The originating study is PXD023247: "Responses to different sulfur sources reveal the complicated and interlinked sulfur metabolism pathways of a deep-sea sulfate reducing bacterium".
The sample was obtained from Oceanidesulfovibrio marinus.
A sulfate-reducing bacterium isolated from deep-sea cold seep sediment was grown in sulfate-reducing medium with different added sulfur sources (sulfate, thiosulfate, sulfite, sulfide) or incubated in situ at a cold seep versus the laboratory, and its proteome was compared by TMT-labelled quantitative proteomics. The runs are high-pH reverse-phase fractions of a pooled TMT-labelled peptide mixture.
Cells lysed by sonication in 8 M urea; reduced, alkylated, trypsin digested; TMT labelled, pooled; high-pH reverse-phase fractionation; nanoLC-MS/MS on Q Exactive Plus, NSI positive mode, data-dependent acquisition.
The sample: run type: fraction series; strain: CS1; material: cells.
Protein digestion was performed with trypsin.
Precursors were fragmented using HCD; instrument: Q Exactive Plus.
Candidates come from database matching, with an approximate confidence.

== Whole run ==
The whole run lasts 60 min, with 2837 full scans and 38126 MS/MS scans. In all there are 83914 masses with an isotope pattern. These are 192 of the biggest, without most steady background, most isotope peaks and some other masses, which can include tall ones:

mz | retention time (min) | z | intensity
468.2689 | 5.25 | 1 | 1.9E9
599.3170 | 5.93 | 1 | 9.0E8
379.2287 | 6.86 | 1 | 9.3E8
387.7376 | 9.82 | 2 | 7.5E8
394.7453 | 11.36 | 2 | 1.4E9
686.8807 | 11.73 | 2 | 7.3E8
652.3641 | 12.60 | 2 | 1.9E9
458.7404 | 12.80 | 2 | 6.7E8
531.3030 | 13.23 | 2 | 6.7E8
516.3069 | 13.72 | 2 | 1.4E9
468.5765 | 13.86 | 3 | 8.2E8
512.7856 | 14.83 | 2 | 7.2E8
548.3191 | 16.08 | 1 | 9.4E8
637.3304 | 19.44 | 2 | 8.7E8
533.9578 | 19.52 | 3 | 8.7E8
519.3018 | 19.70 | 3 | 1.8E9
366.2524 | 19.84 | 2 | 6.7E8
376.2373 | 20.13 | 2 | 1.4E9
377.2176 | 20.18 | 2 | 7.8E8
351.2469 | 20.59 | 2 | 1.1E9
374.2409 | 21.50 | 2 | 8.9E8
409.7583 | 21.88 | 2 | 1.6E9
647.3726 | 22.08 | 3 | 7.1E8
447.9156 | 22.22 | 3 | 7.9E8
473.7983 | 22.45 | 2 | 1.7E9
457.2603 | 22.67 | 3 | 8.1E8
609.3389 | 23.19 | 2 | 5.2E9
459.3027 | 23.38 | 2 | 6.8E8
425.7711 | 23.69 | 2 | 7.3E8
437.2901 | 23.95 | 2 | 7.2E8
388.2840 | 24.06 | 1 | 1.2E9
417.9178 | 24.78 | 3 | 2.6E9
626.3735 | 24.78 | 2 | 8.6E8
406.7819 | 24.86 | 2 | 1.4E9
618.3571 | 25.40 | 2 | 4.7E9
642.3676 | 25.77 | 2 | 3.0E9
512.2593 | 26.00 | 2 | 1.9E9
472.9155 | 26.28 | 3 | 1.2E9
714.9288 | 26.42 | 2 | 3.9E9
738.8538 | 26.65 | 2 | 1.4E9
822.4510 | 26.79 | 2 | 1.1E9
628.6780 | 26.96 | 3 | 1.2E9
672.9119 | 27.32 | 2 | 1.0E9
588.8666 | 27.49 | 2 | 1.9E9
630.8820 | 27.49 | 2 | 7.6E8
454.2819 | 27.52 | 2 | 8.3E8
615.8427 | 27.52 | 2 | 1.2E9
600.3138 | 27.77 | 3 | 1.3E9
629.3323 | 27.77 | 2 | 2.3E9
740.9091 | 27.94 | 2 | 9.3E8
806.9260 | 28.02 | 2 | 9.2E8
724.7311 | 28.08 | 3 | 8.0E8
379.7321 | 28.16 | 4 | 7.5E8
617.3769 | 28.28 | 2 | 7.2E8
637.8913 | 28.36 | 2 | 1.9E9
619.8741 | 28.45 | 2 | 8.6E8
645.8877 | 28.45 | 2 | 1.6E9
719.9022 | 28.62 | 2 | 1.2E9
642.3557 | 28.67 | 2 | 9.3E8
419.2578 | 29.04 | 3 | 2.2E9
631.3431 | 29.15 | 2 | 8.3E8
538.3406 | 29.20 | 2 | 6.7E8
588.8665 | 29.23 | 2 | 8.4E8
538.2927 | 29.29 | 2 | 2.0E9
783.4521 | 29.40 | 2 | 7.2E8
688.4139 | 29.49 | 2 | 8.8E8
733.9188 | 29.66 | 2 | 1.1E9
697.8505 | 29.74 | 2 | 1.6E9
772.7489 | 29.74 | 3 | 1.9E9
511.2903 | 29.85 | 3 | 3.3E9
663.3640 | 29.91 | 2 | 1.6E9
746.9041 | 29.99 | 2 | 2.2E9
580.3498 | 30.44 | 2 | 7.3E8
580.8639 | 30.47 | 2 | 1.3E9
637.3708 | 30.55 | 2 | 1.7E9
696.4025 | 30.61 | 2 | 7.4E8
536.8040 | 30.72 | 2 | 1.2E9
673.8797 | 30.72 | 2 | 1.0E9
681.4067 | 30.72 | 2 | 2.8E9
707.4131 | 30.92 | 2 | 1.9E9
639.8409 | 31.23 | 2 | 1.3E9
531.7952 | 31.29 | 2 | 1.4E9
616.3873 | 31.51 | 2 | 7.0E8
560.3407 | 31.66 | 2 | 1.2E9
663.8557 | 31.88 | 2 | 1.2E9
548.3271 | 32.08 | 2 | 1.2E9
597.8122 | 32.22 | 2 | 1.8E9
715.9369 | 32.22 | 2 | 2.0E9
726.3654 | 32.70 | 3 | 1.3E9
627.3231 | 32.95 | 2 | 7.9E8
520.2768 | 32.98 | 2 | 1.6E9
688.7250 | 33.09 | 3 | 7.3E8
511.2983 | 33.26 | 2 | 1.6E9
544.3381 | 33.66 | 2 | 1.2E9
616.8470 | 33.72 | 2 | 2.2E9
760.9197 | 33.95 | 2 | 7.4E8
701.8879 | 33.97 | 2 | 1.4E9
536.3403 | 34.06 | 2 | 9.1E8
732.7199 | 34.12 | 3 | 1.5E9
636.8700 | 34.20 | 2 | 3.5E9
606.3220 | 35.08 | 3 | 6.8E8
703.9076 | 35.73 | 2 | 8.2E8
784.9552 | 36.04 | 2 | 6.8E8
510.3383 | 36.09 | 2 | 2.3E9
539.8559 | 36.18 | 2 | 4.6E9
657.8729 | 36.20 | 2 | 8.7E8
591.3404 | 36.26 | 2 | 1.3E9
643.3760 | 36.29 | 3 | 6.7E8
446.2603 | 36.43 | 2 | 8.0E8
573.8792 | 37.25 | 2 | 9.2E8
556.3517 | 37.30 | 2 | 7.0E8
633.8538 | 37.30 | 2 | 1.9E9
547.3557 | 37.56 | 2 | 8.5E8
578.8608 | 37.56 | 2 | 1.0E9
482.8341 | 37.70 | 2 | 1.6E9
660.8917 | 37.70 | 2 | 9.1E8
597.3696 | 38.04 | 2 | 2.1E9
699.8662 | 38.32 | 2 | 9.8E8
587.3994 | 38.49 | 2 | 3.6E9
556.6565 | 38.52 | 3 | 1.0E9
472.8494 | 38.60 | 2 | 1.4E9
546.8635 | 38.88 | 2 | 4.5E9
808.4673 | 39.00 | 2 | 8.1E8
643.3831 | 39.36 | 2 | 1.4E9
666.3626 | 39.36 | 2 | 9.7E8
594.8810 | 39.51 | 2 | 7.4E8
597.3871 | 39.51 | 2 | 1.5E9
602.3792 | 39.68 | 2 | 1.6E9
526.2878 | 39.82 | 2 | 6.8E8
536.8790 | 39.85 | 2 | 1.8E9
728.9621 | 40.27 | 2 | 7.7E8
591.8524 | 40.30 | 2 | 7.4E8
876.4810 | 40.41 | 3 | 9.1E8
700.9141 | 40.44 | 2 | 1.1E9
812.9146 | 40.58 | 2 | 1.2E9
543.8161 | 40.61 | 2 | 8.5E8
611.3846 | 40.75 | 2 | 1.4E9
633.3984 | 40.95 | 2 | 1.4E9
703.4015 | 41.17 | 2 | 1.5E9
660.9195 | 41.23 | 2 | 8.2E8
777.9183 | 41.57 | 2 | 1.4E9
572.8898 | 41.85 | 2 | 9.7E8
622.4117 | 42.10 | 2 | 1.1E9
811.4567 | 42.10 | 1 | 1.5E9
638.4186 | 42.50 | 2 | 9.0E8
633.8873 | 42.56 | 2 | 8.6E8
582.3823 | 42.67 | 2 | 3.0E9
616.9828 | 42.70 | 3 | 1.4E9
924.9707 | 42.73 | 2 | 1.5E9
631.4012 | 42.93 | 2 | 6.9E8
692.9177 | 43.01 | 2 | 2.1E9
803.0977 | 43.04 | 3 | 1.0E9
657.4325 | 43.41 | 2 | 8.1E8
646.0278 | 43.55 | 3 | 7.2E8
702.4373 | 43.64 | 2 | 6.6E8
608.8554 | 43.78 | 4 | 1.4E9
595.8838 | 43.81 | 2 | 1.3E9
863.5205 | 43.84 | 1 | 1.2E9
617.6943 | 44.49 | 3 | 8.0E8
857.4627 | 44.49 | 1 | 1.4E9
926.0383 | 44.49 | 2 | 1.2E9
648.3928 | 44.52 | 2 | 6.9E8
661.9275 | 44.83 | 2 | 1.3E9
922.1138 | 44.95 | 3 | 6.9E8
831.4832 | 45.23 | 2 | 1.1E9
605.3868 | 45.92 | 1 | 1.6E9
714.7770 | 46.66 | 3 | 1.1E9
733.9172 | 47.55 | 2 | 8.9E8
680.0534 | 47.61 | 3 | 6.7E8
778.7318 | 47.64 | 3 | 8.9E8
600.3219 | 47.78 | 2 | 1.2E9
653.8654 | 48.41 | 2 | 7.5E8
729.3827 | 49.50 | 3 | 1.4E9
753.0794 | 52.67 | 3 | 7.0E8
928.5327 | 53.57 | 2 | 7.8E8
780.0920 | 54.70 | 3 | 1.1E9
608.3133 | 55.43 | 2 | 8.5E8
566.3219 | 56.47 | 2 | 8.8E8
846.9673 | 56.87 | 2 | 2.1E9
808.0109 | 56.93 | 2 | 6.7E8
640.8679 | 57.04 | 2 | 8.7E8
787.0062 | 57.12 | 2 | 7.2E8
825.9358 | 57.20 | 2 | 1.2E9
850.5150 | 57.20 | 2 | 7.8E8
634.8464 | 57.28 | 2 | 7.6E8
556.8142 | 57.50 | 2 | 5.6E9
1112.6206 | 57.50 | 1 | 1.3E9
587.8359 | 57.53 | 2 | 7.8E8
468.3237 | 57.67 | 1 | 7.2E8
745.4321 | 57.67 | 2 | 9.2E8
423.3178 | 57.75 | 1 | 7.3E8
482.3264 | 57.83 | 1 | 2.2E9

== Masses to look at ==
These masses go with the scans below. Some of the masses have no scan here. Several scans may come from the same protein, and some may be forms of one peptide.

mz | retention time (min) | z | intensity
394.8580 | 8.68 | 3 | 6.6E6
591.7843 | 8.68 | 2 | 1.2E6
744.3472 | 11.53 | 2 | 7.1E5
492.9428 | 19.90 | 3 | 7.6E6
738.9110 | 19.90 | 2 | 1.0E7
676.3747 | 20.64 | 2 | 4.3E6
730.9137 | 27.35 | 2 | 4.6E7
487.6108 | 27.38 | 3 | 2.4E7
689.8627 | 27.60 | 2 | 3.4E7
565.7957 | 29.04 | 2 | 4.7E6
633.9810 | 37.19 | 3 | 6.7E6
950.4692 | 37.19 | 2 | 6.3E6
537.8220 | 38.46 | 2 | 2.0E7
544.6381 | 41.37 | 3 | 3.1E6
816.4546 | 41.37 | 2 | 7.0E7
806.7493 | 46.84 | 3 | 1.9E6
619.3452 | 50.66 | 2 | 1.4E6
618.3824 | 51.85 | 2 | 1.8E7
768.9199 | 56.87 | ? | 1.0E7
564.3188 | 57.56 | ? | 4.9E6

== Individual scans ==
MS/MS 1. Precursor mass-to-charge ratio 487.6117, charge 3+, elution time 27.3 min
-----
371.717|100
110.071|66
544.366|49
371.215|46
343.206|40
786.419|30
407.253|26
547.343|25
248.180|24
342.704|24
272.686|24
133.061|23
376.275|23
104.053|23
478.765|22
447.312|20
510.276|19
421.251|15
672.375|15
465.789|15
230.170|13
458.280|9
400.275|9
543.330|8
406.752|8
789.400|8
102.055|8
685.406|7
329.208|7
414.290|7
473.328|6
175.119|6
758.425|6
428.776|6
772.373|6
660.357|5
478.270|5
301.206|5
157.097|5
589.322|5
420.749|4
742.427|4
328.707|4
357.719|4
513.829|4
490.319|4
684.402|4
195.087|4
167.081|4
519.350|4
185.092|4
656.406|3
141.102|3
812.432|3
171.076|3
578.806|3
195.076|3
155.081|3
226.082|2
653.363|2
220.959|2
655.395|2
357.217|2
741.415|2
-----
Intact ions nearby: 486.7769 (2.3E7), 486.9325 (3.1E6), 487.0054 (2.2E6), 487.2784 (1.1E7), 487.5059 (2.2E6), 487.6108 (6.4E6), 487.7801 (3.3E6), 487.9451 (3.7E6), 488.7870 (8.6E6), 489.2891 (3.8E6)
First choice: [+229.1629]-ALEENMPAK[+229.1629]
Certainty: 99%
From: Pyruvate ferredoxin oxidoreductase (E8L03_02030, A0ABX6NDV6)
What each peak is:
102.055 imm(E)
104.053 imm(M)
230.170 tag ion
272.686 y3++
301.206 b1
376.275 y1
414.290 b2
447.312 y2
543.330 b3
544.366 y3
672.375 b4
758.425 a5
786.419 b5

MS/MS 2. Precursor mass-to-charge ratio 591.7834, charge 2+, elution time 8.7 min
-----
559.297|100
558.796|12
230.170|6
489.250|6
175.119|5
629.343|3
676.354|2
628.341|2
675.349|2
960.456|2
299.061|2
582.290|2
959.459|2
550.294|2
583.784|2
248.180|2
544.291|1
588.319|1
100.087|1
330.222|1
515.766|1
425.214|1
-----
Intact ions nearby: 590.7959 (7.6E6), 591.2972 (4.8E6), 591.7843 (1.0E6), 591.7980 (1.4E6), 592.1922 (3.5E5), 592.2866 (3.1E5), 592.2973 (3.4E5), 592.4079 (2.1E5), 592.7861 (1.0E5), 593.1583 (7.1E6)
First choice: [+229.1629]-EYHAM[+15.9949]MR
Certainty: 30%
Could also be: [+229.1629]-EYHAMM[+15.9949]R 25%
Localization is not certain.
From: C4-type zinc ribbon domain-containing protein (DQK91_07110, A0A6P1ZM74), if the peptide is right
What each peak is (best match):
175.119 y1
230.170 tag ion

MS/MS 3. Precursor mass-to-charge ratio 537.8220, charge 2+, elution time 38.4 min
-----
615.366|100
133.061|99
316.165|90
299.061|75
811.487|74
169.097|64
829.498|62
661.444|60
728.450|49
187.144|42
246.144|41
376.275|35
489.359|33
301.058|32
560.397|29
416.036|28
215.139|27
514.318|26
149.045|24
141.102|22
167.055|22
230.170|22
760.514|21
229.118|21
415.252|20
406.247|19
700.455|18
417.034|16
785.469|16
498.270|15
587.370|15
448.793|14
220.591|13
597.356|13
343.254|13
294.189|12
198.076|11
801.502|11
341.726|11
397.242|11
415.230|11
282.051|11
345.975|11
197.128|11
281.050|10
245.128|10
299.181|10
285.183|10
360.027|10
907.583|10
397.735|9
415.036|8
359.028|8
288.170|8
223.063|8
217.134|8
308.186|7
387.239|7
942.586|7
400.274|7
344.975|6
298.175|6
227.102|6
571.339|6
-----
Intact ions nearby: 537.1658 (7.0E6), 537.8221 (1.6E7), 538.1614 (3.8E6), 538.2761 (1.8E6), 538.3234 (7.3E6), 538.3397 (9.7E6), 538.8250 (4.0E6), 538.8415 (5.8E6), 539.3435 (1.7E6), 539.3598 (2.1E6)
First choice: [+229.1629]-IGNTLTLN
Certainty: 99%
From: Pyruvate ferredoxin oxidoreductase (E8L03_02030, A0ABX6NDV6)
What each peak is:
133.061 y1
229.118 y2-NH3
230.170 tag ion
246.144 y2
343.254 b1
400.274 b2
514.318 b3
587.370 a4
597.356 b4-H2O
615.366 b4
700.455 a5
728.450 b5
801.502 a6
811.487 b6-H2O
829.498 b6
942.586 b7

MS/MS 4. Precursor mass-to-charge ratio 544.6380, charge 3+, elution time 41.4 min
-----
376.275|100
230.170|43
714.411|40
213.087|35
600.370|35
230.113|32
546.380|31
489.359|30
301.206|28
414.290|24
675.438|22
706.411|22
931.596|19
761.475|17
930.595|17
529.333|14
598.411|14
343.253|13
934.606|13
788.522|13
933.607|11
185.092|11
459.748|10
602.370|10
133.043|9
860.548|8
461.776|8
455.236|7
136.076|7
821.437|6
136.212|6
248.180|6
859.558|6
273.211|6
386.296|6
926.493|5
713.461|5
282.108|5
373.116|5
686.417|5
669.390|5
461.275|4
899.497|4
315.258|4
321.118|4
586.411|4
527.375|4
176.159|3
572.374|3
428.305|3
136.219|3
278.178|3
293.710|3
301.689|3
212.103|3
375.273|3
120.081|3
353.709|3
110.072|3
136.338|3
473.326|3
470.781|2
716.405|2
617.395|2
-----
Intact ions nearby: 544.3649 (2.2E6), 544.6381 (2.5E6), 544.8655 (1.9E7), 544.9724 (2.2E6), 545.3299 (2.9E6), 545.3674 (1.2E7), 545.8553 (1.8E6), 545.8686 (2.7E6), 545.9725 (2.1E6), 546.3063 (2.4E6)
First choice: [+229.1629]-LWANPDC[+57.0215]GLK[+229.1629]
Certainty: 99%
From: 5-methyltetrahydropteroyltriglutamate--homocysteine methyltransferase (metE, A0ABX6NJU3)
What each peak is:
133.043 imm(C(cam))
185.092 int. PD-CO
212.103 int. NP
213.087 int. PD
230.170 tag ion
315.258 a1
343.253 b1
353.709 y4++
373.116 int. PDC[+57.0215]
376.275 y1
459.748 y6++
489.359 y2
529.333 b2
546.380 y3
572.374 a3
600.370 b3
686.417 a4
706.411 y4
714.411 b4
821.437 y5
926.493 b6

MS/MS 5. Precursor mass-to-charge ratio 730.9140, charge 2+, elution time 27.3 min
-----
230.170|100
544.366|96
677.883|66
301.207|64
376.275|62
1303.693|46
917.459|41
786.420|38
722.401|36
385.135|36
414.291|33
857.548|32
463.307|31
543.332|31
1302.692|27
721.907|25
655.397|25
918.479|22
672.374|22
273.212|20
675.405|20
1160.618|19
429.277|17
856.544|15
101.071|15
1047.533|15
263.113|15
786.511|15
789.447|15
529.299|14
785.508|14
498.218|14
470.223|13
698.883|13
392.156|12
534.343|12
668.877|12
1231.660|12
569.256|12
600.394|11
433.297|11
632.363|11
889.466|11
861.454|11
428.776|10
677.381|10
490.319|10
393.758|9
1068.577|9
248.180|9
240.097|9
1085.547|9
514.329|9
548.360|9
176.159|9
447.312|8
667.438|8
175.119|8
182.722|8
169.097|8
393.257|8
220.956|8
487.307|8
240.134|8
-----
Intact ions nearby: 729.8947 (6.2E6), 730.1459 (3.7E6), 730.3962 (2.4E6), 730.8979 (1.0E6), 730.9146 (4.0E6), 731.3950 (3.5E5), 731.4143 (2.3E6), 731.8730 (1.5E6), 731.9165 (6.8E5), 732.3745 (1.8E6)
The same neutral mass as scan 1, in a different charge state and at about the same time. Recurring here: that scan's b1, b2, b3, b4, b5, y1, y2 and y3.
First choice: [+229.1629]-ALEENMPAK[+229.1629]
Certainty: 99%
From: Pyruvate ferredoxin oxidoreductase (E8L03_02030, A0ABX6NDV6)
What each peak is:
169.097 int. PA
230.170 tag ion
273.212 a1
301.207 b1
376.275 y1
414.291 b2
447.312 y2
543.332 b3
544.366 y3
672.374 b4
675.405 y4
721.907 precursor-H2O++
722.401 precursor-NH3++
786.420 b5
789.447 y5
889.466 a6
917.459 b6
1047.533 y7
1085.547 b8
1160.618 y8

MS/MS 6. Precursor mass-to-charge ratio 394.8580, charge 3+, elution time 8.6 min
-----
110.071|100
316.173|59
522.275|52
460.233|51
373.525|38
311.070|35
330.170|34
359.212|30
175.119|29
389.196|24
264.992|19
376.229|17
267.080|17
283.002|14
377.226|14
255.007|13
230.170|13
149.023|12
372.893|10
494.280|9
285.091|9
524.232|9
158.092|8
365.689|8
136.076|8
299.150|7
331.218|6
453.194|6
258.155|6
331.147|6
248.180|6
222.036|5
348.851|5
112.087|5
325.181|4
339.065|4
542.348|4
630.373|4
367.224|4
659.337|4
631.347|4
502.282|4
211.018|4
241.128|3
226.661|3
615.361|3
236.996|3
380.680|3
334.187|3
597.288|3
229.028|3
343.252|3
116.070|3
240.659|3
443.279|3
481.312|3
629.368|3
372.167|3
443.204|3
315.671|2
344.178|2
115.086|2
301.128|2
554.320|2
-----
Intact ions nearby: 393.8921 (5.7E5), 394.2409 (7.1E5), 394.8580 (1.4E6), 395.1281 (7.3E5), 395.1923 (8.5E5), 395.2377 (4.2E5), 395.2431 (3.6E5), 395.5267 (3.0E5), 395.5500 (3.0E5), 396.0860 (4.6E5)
First choice: [+229.1629]-EYHAM[+15.9949]MR
Certainty: 65%
Could also be: [+229.1629]-EYHAMM[+15.9949]R 30%
Localization is not certain.
From: C4-type zinc ribbon domain-containing protein (DQK91_07110, A0A6P1ZM74)
What each peak is (best match):
110.071 imm(H)
112.087 imm(R-NH3)
136.076 imm(Y)
158.092 y1-NH3
175.119 y1
230.170 tag ion
299.150 y5-CH4SO++
301.128 int. YH
330.170 b3++
331.147 y5++
331.218 a1
359.212 b1
365.689 b4++
372.167 int. YHA
373.525 precursor-CH4SO+++
389.196 y3-CH4SO
453.194 y3
460.233 y4-CH4SO
494.280 a2
522.275 b2
524.232 y4
597.288 y5-CH4SO
659.337 b3

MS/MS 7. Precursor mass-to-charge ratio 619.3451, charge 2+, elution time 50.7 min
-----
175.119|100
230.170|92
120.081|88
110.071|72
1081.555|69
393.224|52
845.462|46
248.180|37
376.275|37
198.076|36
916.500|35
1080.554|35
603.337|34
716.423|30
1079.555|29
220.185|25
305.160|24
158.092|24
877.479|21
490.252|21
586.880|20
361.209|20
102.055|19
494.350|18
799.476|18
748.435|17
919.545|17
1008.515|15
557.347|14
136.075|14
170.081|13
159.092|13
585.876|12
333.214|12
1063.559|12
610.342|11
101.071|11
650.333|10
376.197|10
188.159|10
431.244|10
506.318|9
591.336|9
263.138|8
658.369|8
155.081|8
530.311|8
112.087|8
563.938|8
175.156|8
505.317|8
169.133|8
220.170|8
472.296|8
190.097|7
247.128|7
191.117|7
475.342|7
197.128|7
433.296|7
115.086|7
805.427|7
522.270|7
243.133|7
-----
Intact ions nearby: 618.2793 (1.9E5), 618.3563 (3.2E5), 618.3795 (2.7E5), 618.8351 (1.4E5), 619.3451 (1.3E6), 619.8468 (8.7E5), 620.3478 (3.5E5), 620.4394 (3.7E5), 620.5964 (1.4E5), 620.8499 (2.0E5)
First choice: [+229.1629]-MELLEAFR
Certainty: 99%
From: 5-methyltetrahydropteroyltriglutamate--homocysteine methyltransferase (metE, A0ABX6NJU3)
What each peak is:
102.055 imm(E)
112.087 imm(R-NH3)
120.081 imm(F)
158.092 y1-NH3
175.119 y1
230.170 tag ion
243.133 int. EL
305.160 y2-NH3
333.214 a1
361.209 b1
376.197 y3-NH3
393.224 y3
490.252 b2
522.270 y4
603.337 b3
610.342 precursor-H2O++
716.423 b4
748.435 y6
845.462 b5
877.479 y7
916.500 b6
1063.559 b7

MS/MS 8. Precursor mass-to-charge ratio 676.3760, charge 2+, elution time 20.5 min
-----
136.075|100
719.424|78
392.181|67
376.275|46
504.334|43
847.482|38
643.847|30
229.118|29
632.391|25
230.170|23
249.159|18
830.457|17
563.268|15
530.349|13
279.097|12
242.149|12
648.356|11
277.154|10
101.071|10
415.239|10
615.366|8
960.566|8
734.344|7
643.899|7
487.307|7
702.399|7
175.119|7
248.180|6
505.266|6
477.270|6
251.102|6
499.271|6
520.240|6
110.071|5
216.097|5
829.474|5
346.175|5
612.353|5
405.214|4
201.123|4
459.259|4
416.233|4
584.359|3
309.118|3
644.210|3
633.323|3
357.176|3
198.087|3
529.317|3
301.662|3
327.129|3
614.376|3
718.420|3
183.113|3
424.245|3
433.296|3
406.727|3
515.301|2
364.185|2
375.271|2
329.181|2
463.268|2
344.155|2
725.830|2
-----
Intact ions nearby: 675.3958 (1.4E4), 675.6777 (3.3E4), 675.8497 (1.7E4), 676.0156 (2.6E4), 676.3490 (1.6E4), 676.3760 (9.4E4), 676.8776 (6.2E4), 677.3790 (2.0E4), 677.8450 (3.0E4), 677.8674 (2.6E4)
First choice: IDYLQSQQK[+229.1629]
Certainty: 99%
From: C4-type zinc ribbon domain-containing protein (DQK91_07110, A0A6P1ZM74)
What each peak is:
101.071 imm(Q)
136.075 imm(Y)
198.087 int. QS-H2O
201.123 a2
216.097 int. QS
229.118 b2
230.170 tag ion
242.149 int. LQ
249.159 int. YL-CO
251.102 int. DY-CO
277.154 int. YL
279.097 int. DY
329.181 int. LQS
344.155 int. QSQ
364.185 a3
376.275 y1
392.181 b3
405.214 int. YLQ
415.239 y5-H2O++
424.245 y5++
477.270 a4
487.307 y2-NH3
504.334 y2
505.266 b4
520.240 int. DYLQ
615.366 y3-NH3
632.391 y3
633.323 b5
702.399 y4-NH3
719.424 y4
829.474 y5-H2O
830.457 y5-NH3
847.482 y5
960.566 y6

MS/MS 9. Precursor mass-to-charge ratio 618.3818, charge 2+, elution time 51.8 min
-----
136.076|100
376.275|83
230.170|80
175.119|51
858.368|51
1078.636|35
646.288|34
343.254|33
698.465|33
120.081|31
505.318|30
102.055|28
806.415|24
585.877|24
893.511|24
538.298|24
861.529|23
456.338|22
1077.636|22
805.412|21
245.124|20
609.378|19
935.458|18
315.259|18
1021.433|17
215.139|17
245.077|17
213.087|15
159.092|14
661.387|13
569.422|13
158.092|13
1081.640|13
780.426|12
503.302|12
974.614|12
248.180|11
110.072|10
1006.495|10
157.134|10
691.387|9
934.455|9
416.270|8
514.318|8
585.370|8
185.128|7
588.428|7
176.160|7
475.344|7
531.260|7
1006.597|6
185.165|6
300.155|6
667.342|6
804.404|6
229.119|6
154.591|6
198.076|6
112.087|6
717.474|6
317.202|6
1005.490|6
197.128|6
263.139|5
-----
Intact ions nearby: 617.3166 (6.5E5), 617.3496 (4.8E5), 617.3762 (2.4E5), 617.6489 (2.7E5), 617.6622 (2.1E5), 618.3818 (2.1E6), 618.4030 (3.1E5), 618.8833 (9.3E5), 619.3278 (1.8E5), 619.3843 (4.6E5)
First choice: [+229.1629]-LLIEYLSR
Certainty: 99%
From: Phosphate/phosphite/phosphonate ABC transporter substrate-binding protein (E8L03_16715, A0ABX6NL18)
What each peak is:
102.055 imm(E)
112.087 imm(R-NH3)
136.076 imm(Y)
158.092 y1-NH3
175.119 y1
230.170 tag ion
245.124 y2-NH3
315.259 a1
343.254 b1
456.338 b2
538.298 y4
569.422 b3
609.378 precursor-H2O++
667.342 y5
698.465 b4
780.426 y6
861.529 b5
893.511 y7
974.614 b6

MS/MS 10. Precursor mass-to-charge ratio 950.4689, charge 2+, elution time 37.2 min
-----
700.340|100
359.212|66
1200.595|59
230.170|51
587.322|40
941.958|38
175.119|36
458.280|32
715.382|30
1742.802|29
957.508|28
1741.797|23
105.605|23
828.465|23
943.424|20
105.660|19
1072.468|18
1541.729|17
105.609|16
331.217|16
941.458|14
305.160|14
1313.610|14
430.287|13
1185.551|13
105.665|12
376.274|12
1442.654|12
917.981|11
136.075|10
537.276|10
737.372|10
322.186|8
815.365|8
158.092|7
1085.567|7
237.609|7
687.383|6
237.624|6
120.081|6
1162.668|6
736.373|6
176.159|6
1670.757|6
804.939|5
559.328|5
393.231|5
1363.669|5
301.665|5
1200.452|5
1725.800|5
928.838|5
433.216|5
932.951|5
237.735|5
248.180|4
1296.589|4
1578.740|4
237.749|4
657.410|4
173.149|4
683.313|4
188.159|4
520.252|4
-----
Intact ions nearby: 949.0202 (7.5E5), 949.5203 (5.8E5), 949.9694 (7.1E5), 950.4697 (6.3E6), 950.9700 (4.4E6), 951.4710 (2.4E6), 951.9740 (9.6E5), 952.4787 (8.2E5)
First choice: [+229.1629]-EVEQLEQDYSQFR
Certainty: 99%
From: C4-type zinc ribbon domain-containing protein (DQK91_07110, A0A6P1ZM74)
What each peak is:
120.081 imm(F)
136.075 imm(Y)
158.092 y1-NH3
175.119 y1
230.170 tag ion
305.160 y2-NH3
322.186 y2
331.217 a1
359.212 b1
430.287 a2
433.216 y3-NH3
458.280 b2
520.252 y4-NH3
537.276 y4
559.328 a3
587.322 b3
683.313 y5-NH3
687.383 a4
700.340 y5
715.382 b4
815.365 y6
828.465 b5
941.458 precursor-H2O++
941.958 precursor-NH3++
943.424 y7
957.508 b6
1072.468 y8
1085.567 b7
1185.551 y9
1200.595 b8
1296.589 y10-NH3
1313.610 y10
1442.654 y11
1541.729 y12
1578.740 b11
1725.800 b12

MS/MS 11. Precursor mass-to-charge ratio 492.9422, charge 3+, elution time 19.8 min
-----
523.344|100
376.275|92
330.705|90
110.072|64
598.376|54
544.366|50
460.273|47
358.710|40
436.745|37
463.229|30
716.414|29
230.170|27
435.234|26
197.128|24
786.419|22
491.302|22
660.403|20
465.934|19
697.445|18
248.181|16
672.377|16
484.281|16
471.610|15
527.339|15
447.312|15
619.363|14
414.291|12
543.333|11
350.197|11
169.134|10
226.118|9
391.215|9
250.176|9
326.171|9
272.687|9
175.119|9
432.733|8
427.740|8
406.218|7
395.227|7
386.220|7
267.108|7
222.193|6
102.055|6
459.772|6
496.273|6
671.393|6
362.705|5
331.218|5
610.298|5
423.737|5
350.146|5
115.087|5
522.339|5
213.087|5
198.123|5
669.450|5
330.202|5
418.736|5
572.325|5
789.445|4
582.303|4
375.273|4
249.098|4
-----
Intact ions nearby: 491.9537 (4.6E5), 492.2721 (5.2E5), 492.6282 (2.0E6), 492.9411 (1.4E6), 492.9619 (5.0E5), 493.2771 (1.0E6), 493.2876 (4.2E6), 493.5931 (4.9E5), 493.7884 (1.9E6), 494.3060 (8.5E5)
Against scan 5, this peptide measures about 15.99 Da heavier. Shared peaks include that scan's b2, b3, b4, b5, y1, y2 and y3.
First choice: [+229.1629]-ALEENM[+15.9949]PAK[+229.1629]
Certainty: 99%
From: Pyruvate ferredoxin oxidoreductase (E8L03_02030, A0ABX6NDV6)
What each peak is:
102.055 imm(E)
230.170 tag ion
272.687 y3++
376.275 y1
414.291 b2
447.312 y2
471.610 precursor-CH4SO+++
527.339 y3-NH3
543.333 b3
544.366 y3
672.377 b4
786.419 b5

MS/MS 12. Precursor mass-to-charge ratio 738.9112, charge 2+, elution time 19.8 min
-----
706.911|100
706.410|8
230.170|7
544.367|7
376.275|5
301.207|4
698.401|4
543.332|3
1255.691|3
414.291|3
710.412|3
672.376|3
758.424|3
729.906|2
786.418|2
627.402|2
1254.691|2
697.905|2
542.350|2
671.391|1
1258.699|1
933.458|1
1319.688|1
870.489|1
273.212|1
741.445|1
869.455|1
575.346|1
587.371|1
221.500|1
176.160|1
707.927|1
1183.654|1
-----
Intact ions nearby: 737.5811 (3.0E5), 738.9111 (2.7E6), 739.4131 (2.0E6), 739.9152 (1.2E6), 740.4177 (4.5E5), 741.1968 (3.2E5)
The same neutral mass as scan 11, in a different charge state and at about the same time. Recurring here: scan 11's b2, b3, b4, b5, y1 and y3.
First choice: [+229.1629]-ALEENM[+15.9949]PAK[+229.1629]
Certainty: 99%
From: Pyruvate ferredoxin oxidoreductase (E8L03_02030, A0ABX6NDV6)
What each peak is:
230.170 tag ion
273.212 a1
301.207 b1
376.275 y1
414.291 b2
543.332 b3
544.367 y3
627.402 y4-CH4SO
672.376 b4
706.911 precursor-CH4SO++
729.906 precursor-H2O++
741.445 y5-CH4SO
758.424 a5
786.418 b5
869.455 b6-CH4SO
870.489 y6-CH4SO
933.458 b6

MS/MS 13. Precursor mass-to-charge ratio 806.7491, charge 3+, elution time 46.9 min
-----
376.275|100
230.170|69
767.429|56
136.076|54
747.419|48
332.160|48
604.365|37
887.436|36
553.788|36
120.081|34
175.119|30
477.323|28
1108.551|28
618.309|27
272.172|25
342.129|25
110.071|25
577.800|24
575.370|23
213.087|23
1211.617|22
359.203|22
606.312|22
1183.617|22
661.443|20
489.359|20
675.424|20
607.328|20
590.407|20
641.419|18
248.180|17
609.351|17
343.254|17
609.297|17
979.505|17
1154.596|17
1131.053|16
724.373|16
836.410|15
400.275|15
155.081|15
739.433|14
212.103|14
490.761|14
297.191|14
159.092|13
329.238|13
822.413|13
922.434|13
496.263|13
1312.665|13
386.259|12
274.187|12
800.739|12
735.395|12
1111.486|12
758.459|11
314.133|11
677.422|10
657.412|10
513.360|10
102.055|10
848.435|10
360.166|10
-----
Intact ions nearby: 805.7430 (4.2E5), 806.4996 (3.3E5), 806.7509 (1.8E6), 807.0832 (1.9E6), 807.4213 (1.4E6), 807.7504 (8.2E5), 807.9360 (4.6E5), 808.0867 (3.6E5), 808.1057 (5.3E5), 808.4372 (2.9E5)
First choice: [+229.1629]-LFNYPN[+0.9840]EVGPGIYDIHSPR
Certainty: 95%
From: 5-methyltetrahydropteroyltriglutamate--homocysteine methyltransferase (metE, A0ABX6NJU3)
What each peak is:
102.055 imm(E)
110.071 imm(H)
120.081 imm(F)
136.076 imm(Y)
175.119 y1
212.103 int. GPG
230.170 tag ion
272.172 y2
342.129 int. PN[+0.9840]E
343.254 b1
359.203 y3
496.263 y4
577.800 y10++
604.365 b3
606.312 y11++
609.351 y5
724.373 y6
739.433 a4
767.429 b4
800.739 precursor-H2O+++
887.436 y7
979.505 b6
1108.551 b7
1154.596 y10
1211.617 y11

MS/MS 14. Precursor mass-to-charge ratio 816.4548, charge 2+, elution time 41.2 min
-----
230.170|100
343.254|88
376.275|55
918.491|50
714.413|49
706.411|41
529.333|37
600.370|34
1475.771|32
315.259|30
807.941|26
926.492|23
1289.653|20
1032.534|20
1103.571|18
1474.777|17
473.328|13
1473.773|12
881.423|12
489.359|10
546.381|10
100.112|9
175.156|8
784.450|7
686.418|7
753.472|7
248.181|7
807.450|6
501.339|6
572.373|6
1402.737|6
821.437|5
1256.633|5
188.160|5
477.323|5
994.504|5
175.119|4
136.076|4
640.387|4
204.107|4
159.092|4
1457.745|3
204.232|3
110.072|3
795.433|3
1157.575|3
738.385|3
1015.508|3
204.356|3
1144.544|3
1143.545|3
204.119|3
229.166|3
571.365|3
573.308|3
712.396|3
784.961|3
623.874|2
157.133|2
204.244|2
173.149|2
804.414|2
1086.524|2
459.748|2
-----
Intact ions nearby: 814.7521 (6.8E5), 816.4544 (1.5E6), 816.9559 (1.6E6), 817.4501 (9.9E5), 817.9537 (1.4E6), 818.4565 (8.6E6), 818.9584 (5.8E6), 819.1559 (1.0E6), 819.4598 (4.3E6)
Same neutral mass as scan 4, in a different charge state and at about the same time. Shared peaks include that scan's b4, b6, y1, y2, y3, y4, y5 and y6++.
First choice: [+229.1629]-LWANPDC[+57.0215]GLK[+229.1629]
Certainty: 99%
From: 5-methyltetrahydropteroyltriglutamate--homocysteine methyltransferase (metE, A0ABX6NJU3)
What each peak is:
159.092 imm(W)
230.170 tag ion
315.259 a1
343.254 b1
376.275 y1
459.748 y6++
489.359 y2
501.339 a2
529.333 b2
546.381 y3
572.373 a3
600.370 b3
686.418 a4
706.411 y4
714.413 b4
804.414 y5-NH3
807.450 precursor-H2O++
807.941 precursor-NH3++
821.437 y5
918.491 y6
926.492 b6
1015.508 y7-NH3
1032.534 y7
1086.524 b7
1103.571 y8
1143.545 b8
1144.544 b8 isotope
1256.633 b9
1289.653 y9

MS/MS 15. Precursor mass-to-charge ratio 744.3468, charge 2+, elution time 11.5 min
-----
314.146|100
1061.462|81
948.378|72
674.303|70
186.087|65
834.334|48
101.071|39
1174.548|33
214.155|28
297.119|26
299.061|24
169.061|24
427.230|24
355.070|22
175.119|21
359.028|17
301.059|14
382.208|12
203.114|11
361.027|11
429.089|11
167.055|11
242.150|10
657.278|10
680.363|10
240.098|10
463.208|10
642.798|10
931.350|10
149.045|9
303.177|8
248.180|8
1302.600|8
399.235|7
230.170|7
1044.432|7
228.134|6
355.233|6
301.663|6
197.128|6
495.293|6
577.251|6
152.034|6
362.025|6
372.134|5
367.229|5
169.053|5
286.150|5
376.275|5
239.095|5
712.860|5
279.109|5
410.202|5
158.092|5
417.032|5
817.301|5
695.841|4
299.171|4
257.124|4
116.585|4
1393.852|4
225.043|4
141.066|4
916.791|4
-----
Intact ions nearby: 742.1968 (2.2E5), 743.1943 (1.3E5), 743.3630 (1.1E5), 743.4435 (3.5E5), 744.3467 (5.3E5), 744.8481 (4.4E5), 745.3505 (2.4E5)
First choice: GQQILNC[+57.0215]PNC[+57.0215]QR
Certainty: 99%
From: C4-type zinc ribbon domain-containing protein (DQK91_07110, A0A6P1ZM74)
What each peak is:
101.071 imm(Q)
158.092 a2
169.061 b2-NH3
175.119 y1
186.087 b2
214.155 int. QI-CO
228.134 int. LN
242.150 int. QI
257.124 int. QQ
286.150 a3
297.119 b3-NH3
303.177 y2
314.146 b3
355.233 int. QIL
372.134 int. NC[+57.0215]P
399.235 a4
410.202 b4-NH3
427.230 b4
463.208 y3
577.251 y4
657.278 y5-NH3
674.303 y5
817.301 y6-NH3
834.334 y6
931.350 y7-NH3
948.378 y7
1044.432 y8-NH3
1061.462 y8
1174.548 y9
1302.600 y10

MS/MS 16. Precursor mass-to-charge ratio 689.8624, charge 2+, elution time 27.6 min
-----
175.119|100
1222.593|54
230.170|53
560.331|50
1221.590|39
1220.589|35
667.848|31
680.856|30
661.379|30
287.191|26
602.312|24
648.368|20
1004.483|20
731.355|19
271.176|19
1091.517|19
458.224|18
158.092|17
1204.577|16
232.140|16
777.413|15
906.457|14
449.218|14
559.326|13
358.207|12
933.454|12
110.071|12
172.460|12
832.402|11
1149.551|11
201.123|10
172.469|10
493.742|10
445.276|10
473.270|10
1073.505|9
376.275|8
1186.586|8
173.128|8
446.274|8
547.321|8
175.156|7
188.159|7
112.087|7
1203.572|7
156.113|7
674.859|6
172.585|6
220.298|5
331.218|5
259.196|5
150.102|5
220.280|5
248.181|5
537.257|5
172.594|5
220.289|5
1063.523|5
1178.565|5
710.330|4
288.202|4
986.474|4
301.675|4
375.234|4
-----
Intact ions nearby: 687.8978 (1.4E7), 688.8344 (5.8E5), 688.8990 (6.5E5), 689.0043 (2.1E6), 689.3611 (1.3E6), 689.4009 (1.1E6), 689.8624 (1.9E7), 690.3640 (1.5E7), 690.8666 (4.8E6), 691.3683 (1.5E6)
First choice: [+229.1629]-GWEETTASLR
Certainty: 99%
From: 5-methyltetrahydropteroyltriglutamate--homocysteine methyltransferase (metE, A0ABX6NJU3)
What each peak is:
112.087 imm(R-NH3)
158.092 y1-NH3
173.128 int. SL-CO
175.119 y1
201.123 int. SL
230.170 tag ion
259.196 a1
271.176 y2-NH3
287.191 b1
288.202 y2
358.207 y3-NH3
375.234 y3
445.276 a2
446.274 y4
473.270 b2
547.321 y5
602.312 b3
648.368 y6
680.856 precursor-H2O++
731.355 b4
777.413 y7
832.402 b5
906.457 y8
933.454 b6
986.474 b7-H2O
1004.483 b7
1063.523 a8
1073.505 b8-H2O
1091.517 b8
1186.586 b9-H2O

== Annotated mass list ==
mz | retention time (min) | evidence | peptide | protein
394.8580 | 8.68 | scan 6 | [+229.1629]-EYHAM[+15.9949]MR (site uncertain) | C4-type zinc ribbon domain-containing protein (A0A6P1ZM74)
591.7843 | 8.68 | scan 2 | [+229.1629]-EYHAM[+15.9949]MR (only a guess) | C4-type zinc ribbon domain-containing protein (A0A6P1ZM74), if the peptide is right
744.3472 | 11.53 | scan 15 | GQQILNC[+57.0215]PNC[+57.0215]QR | C4-type zinc ribbon domain-containing protein (A0A6P1ZM74)
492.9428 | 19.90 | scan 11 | [+229.1629]-ALEENM[+15.9949]PAK[+229.1629] | Pyruvate ferredoxin oxidoreductase (A0ABX6NDV6)
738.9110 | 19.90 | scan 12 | [+229.1629]-ALEENM[+15.9949]PAK[+229.1629] | Pyruvate ferredoxin oxidoreductase (A0ABX6NDV6)
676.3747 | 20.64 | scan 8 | IDYLQSQQK[+229.1629] | C4-type zinc ribbon domain-containing protein (A0A6P1ZM74)
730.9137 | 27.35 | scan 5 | [+229.1629]-ALEENMPAK[+229.1629] | Pyruvate ferredoxin oxidoreductase (A0ABX6NDV6)
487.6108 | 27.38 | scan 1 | [+229.1629]-ALEENMPAK[+229.1629] | Pyruvate ferredoxin oxidoreductase (A0ABX6NDV6)
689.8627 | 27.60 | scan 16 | [+229.1629]-GWEETTASLR | metE
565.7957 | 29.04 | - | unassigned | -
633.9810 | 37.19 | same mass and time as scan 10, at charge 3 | [+229.1629]-EVEQLEQDYSQFR | C4-type zinc ribbon domain-containing protein (A0A6P1ZM74)
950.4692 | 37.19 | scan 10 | [+229.1629]-EVEQLEQDYSQFR | C4-type zinc ribbon domain-containing protein (A0A6P1ZM74)
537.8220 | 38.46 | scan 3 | [+229.1629]-IGNTLTLN | Pyruvate ferredoxin oxidoreductase (A0ABX6NDV6)
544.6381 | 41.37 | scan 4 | [+229.1629]-LWANPDC[+57.0215]GLK[+229.1629] | metE
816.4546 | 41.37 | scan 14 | [+229.1629]-LWANPDC[+57.0215]GLK[+229.1629] | metE
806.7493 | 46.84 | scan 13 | [+229.1629]-LFNYPN[+0.9840]EVGPGIYDIHSPR | metE
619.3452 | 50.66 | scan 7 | [+229.1629]-MELLEAFR | metE
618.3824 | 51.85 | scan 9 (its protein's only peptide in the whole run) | [+229.1629]-LLIEYLSR | Phosphate/phosphite/phosphonate ABC transporter substrate-binding protein (A0ABX6NL18) (rests on one peptide)
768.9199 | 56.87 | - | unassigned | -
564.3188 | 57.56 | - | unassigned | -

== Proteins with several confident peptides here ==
- Scans 1, 3, 5, 11 and 12: 2 peptides of Pyruvate ferredoxin oxidoreductase (E8L03_02030, A0ABX6NDV6). These scans cover residues 130-137 and 159-167 of its 210 residues.
- Scans 4, 7, 13, 14 and 16: 4 peptides of 5-methyltetrahydropteroyltriglutamate--homocysteine methyltransferase (metE, A0ABX6NJU3). These scans cover residues 677-703, 726-735 and 738-747 of its 762 residues.
- Scans 6, 8, 10 and 15: 4 peptides of C4-type zinc ribbon domain-containing protein (DQK91_07110, A0A6P1ZM74). These scans cover residues 34-46, 56-64, 92-98 and 220-231 of its 265 residues. Scan 2 may belong here too.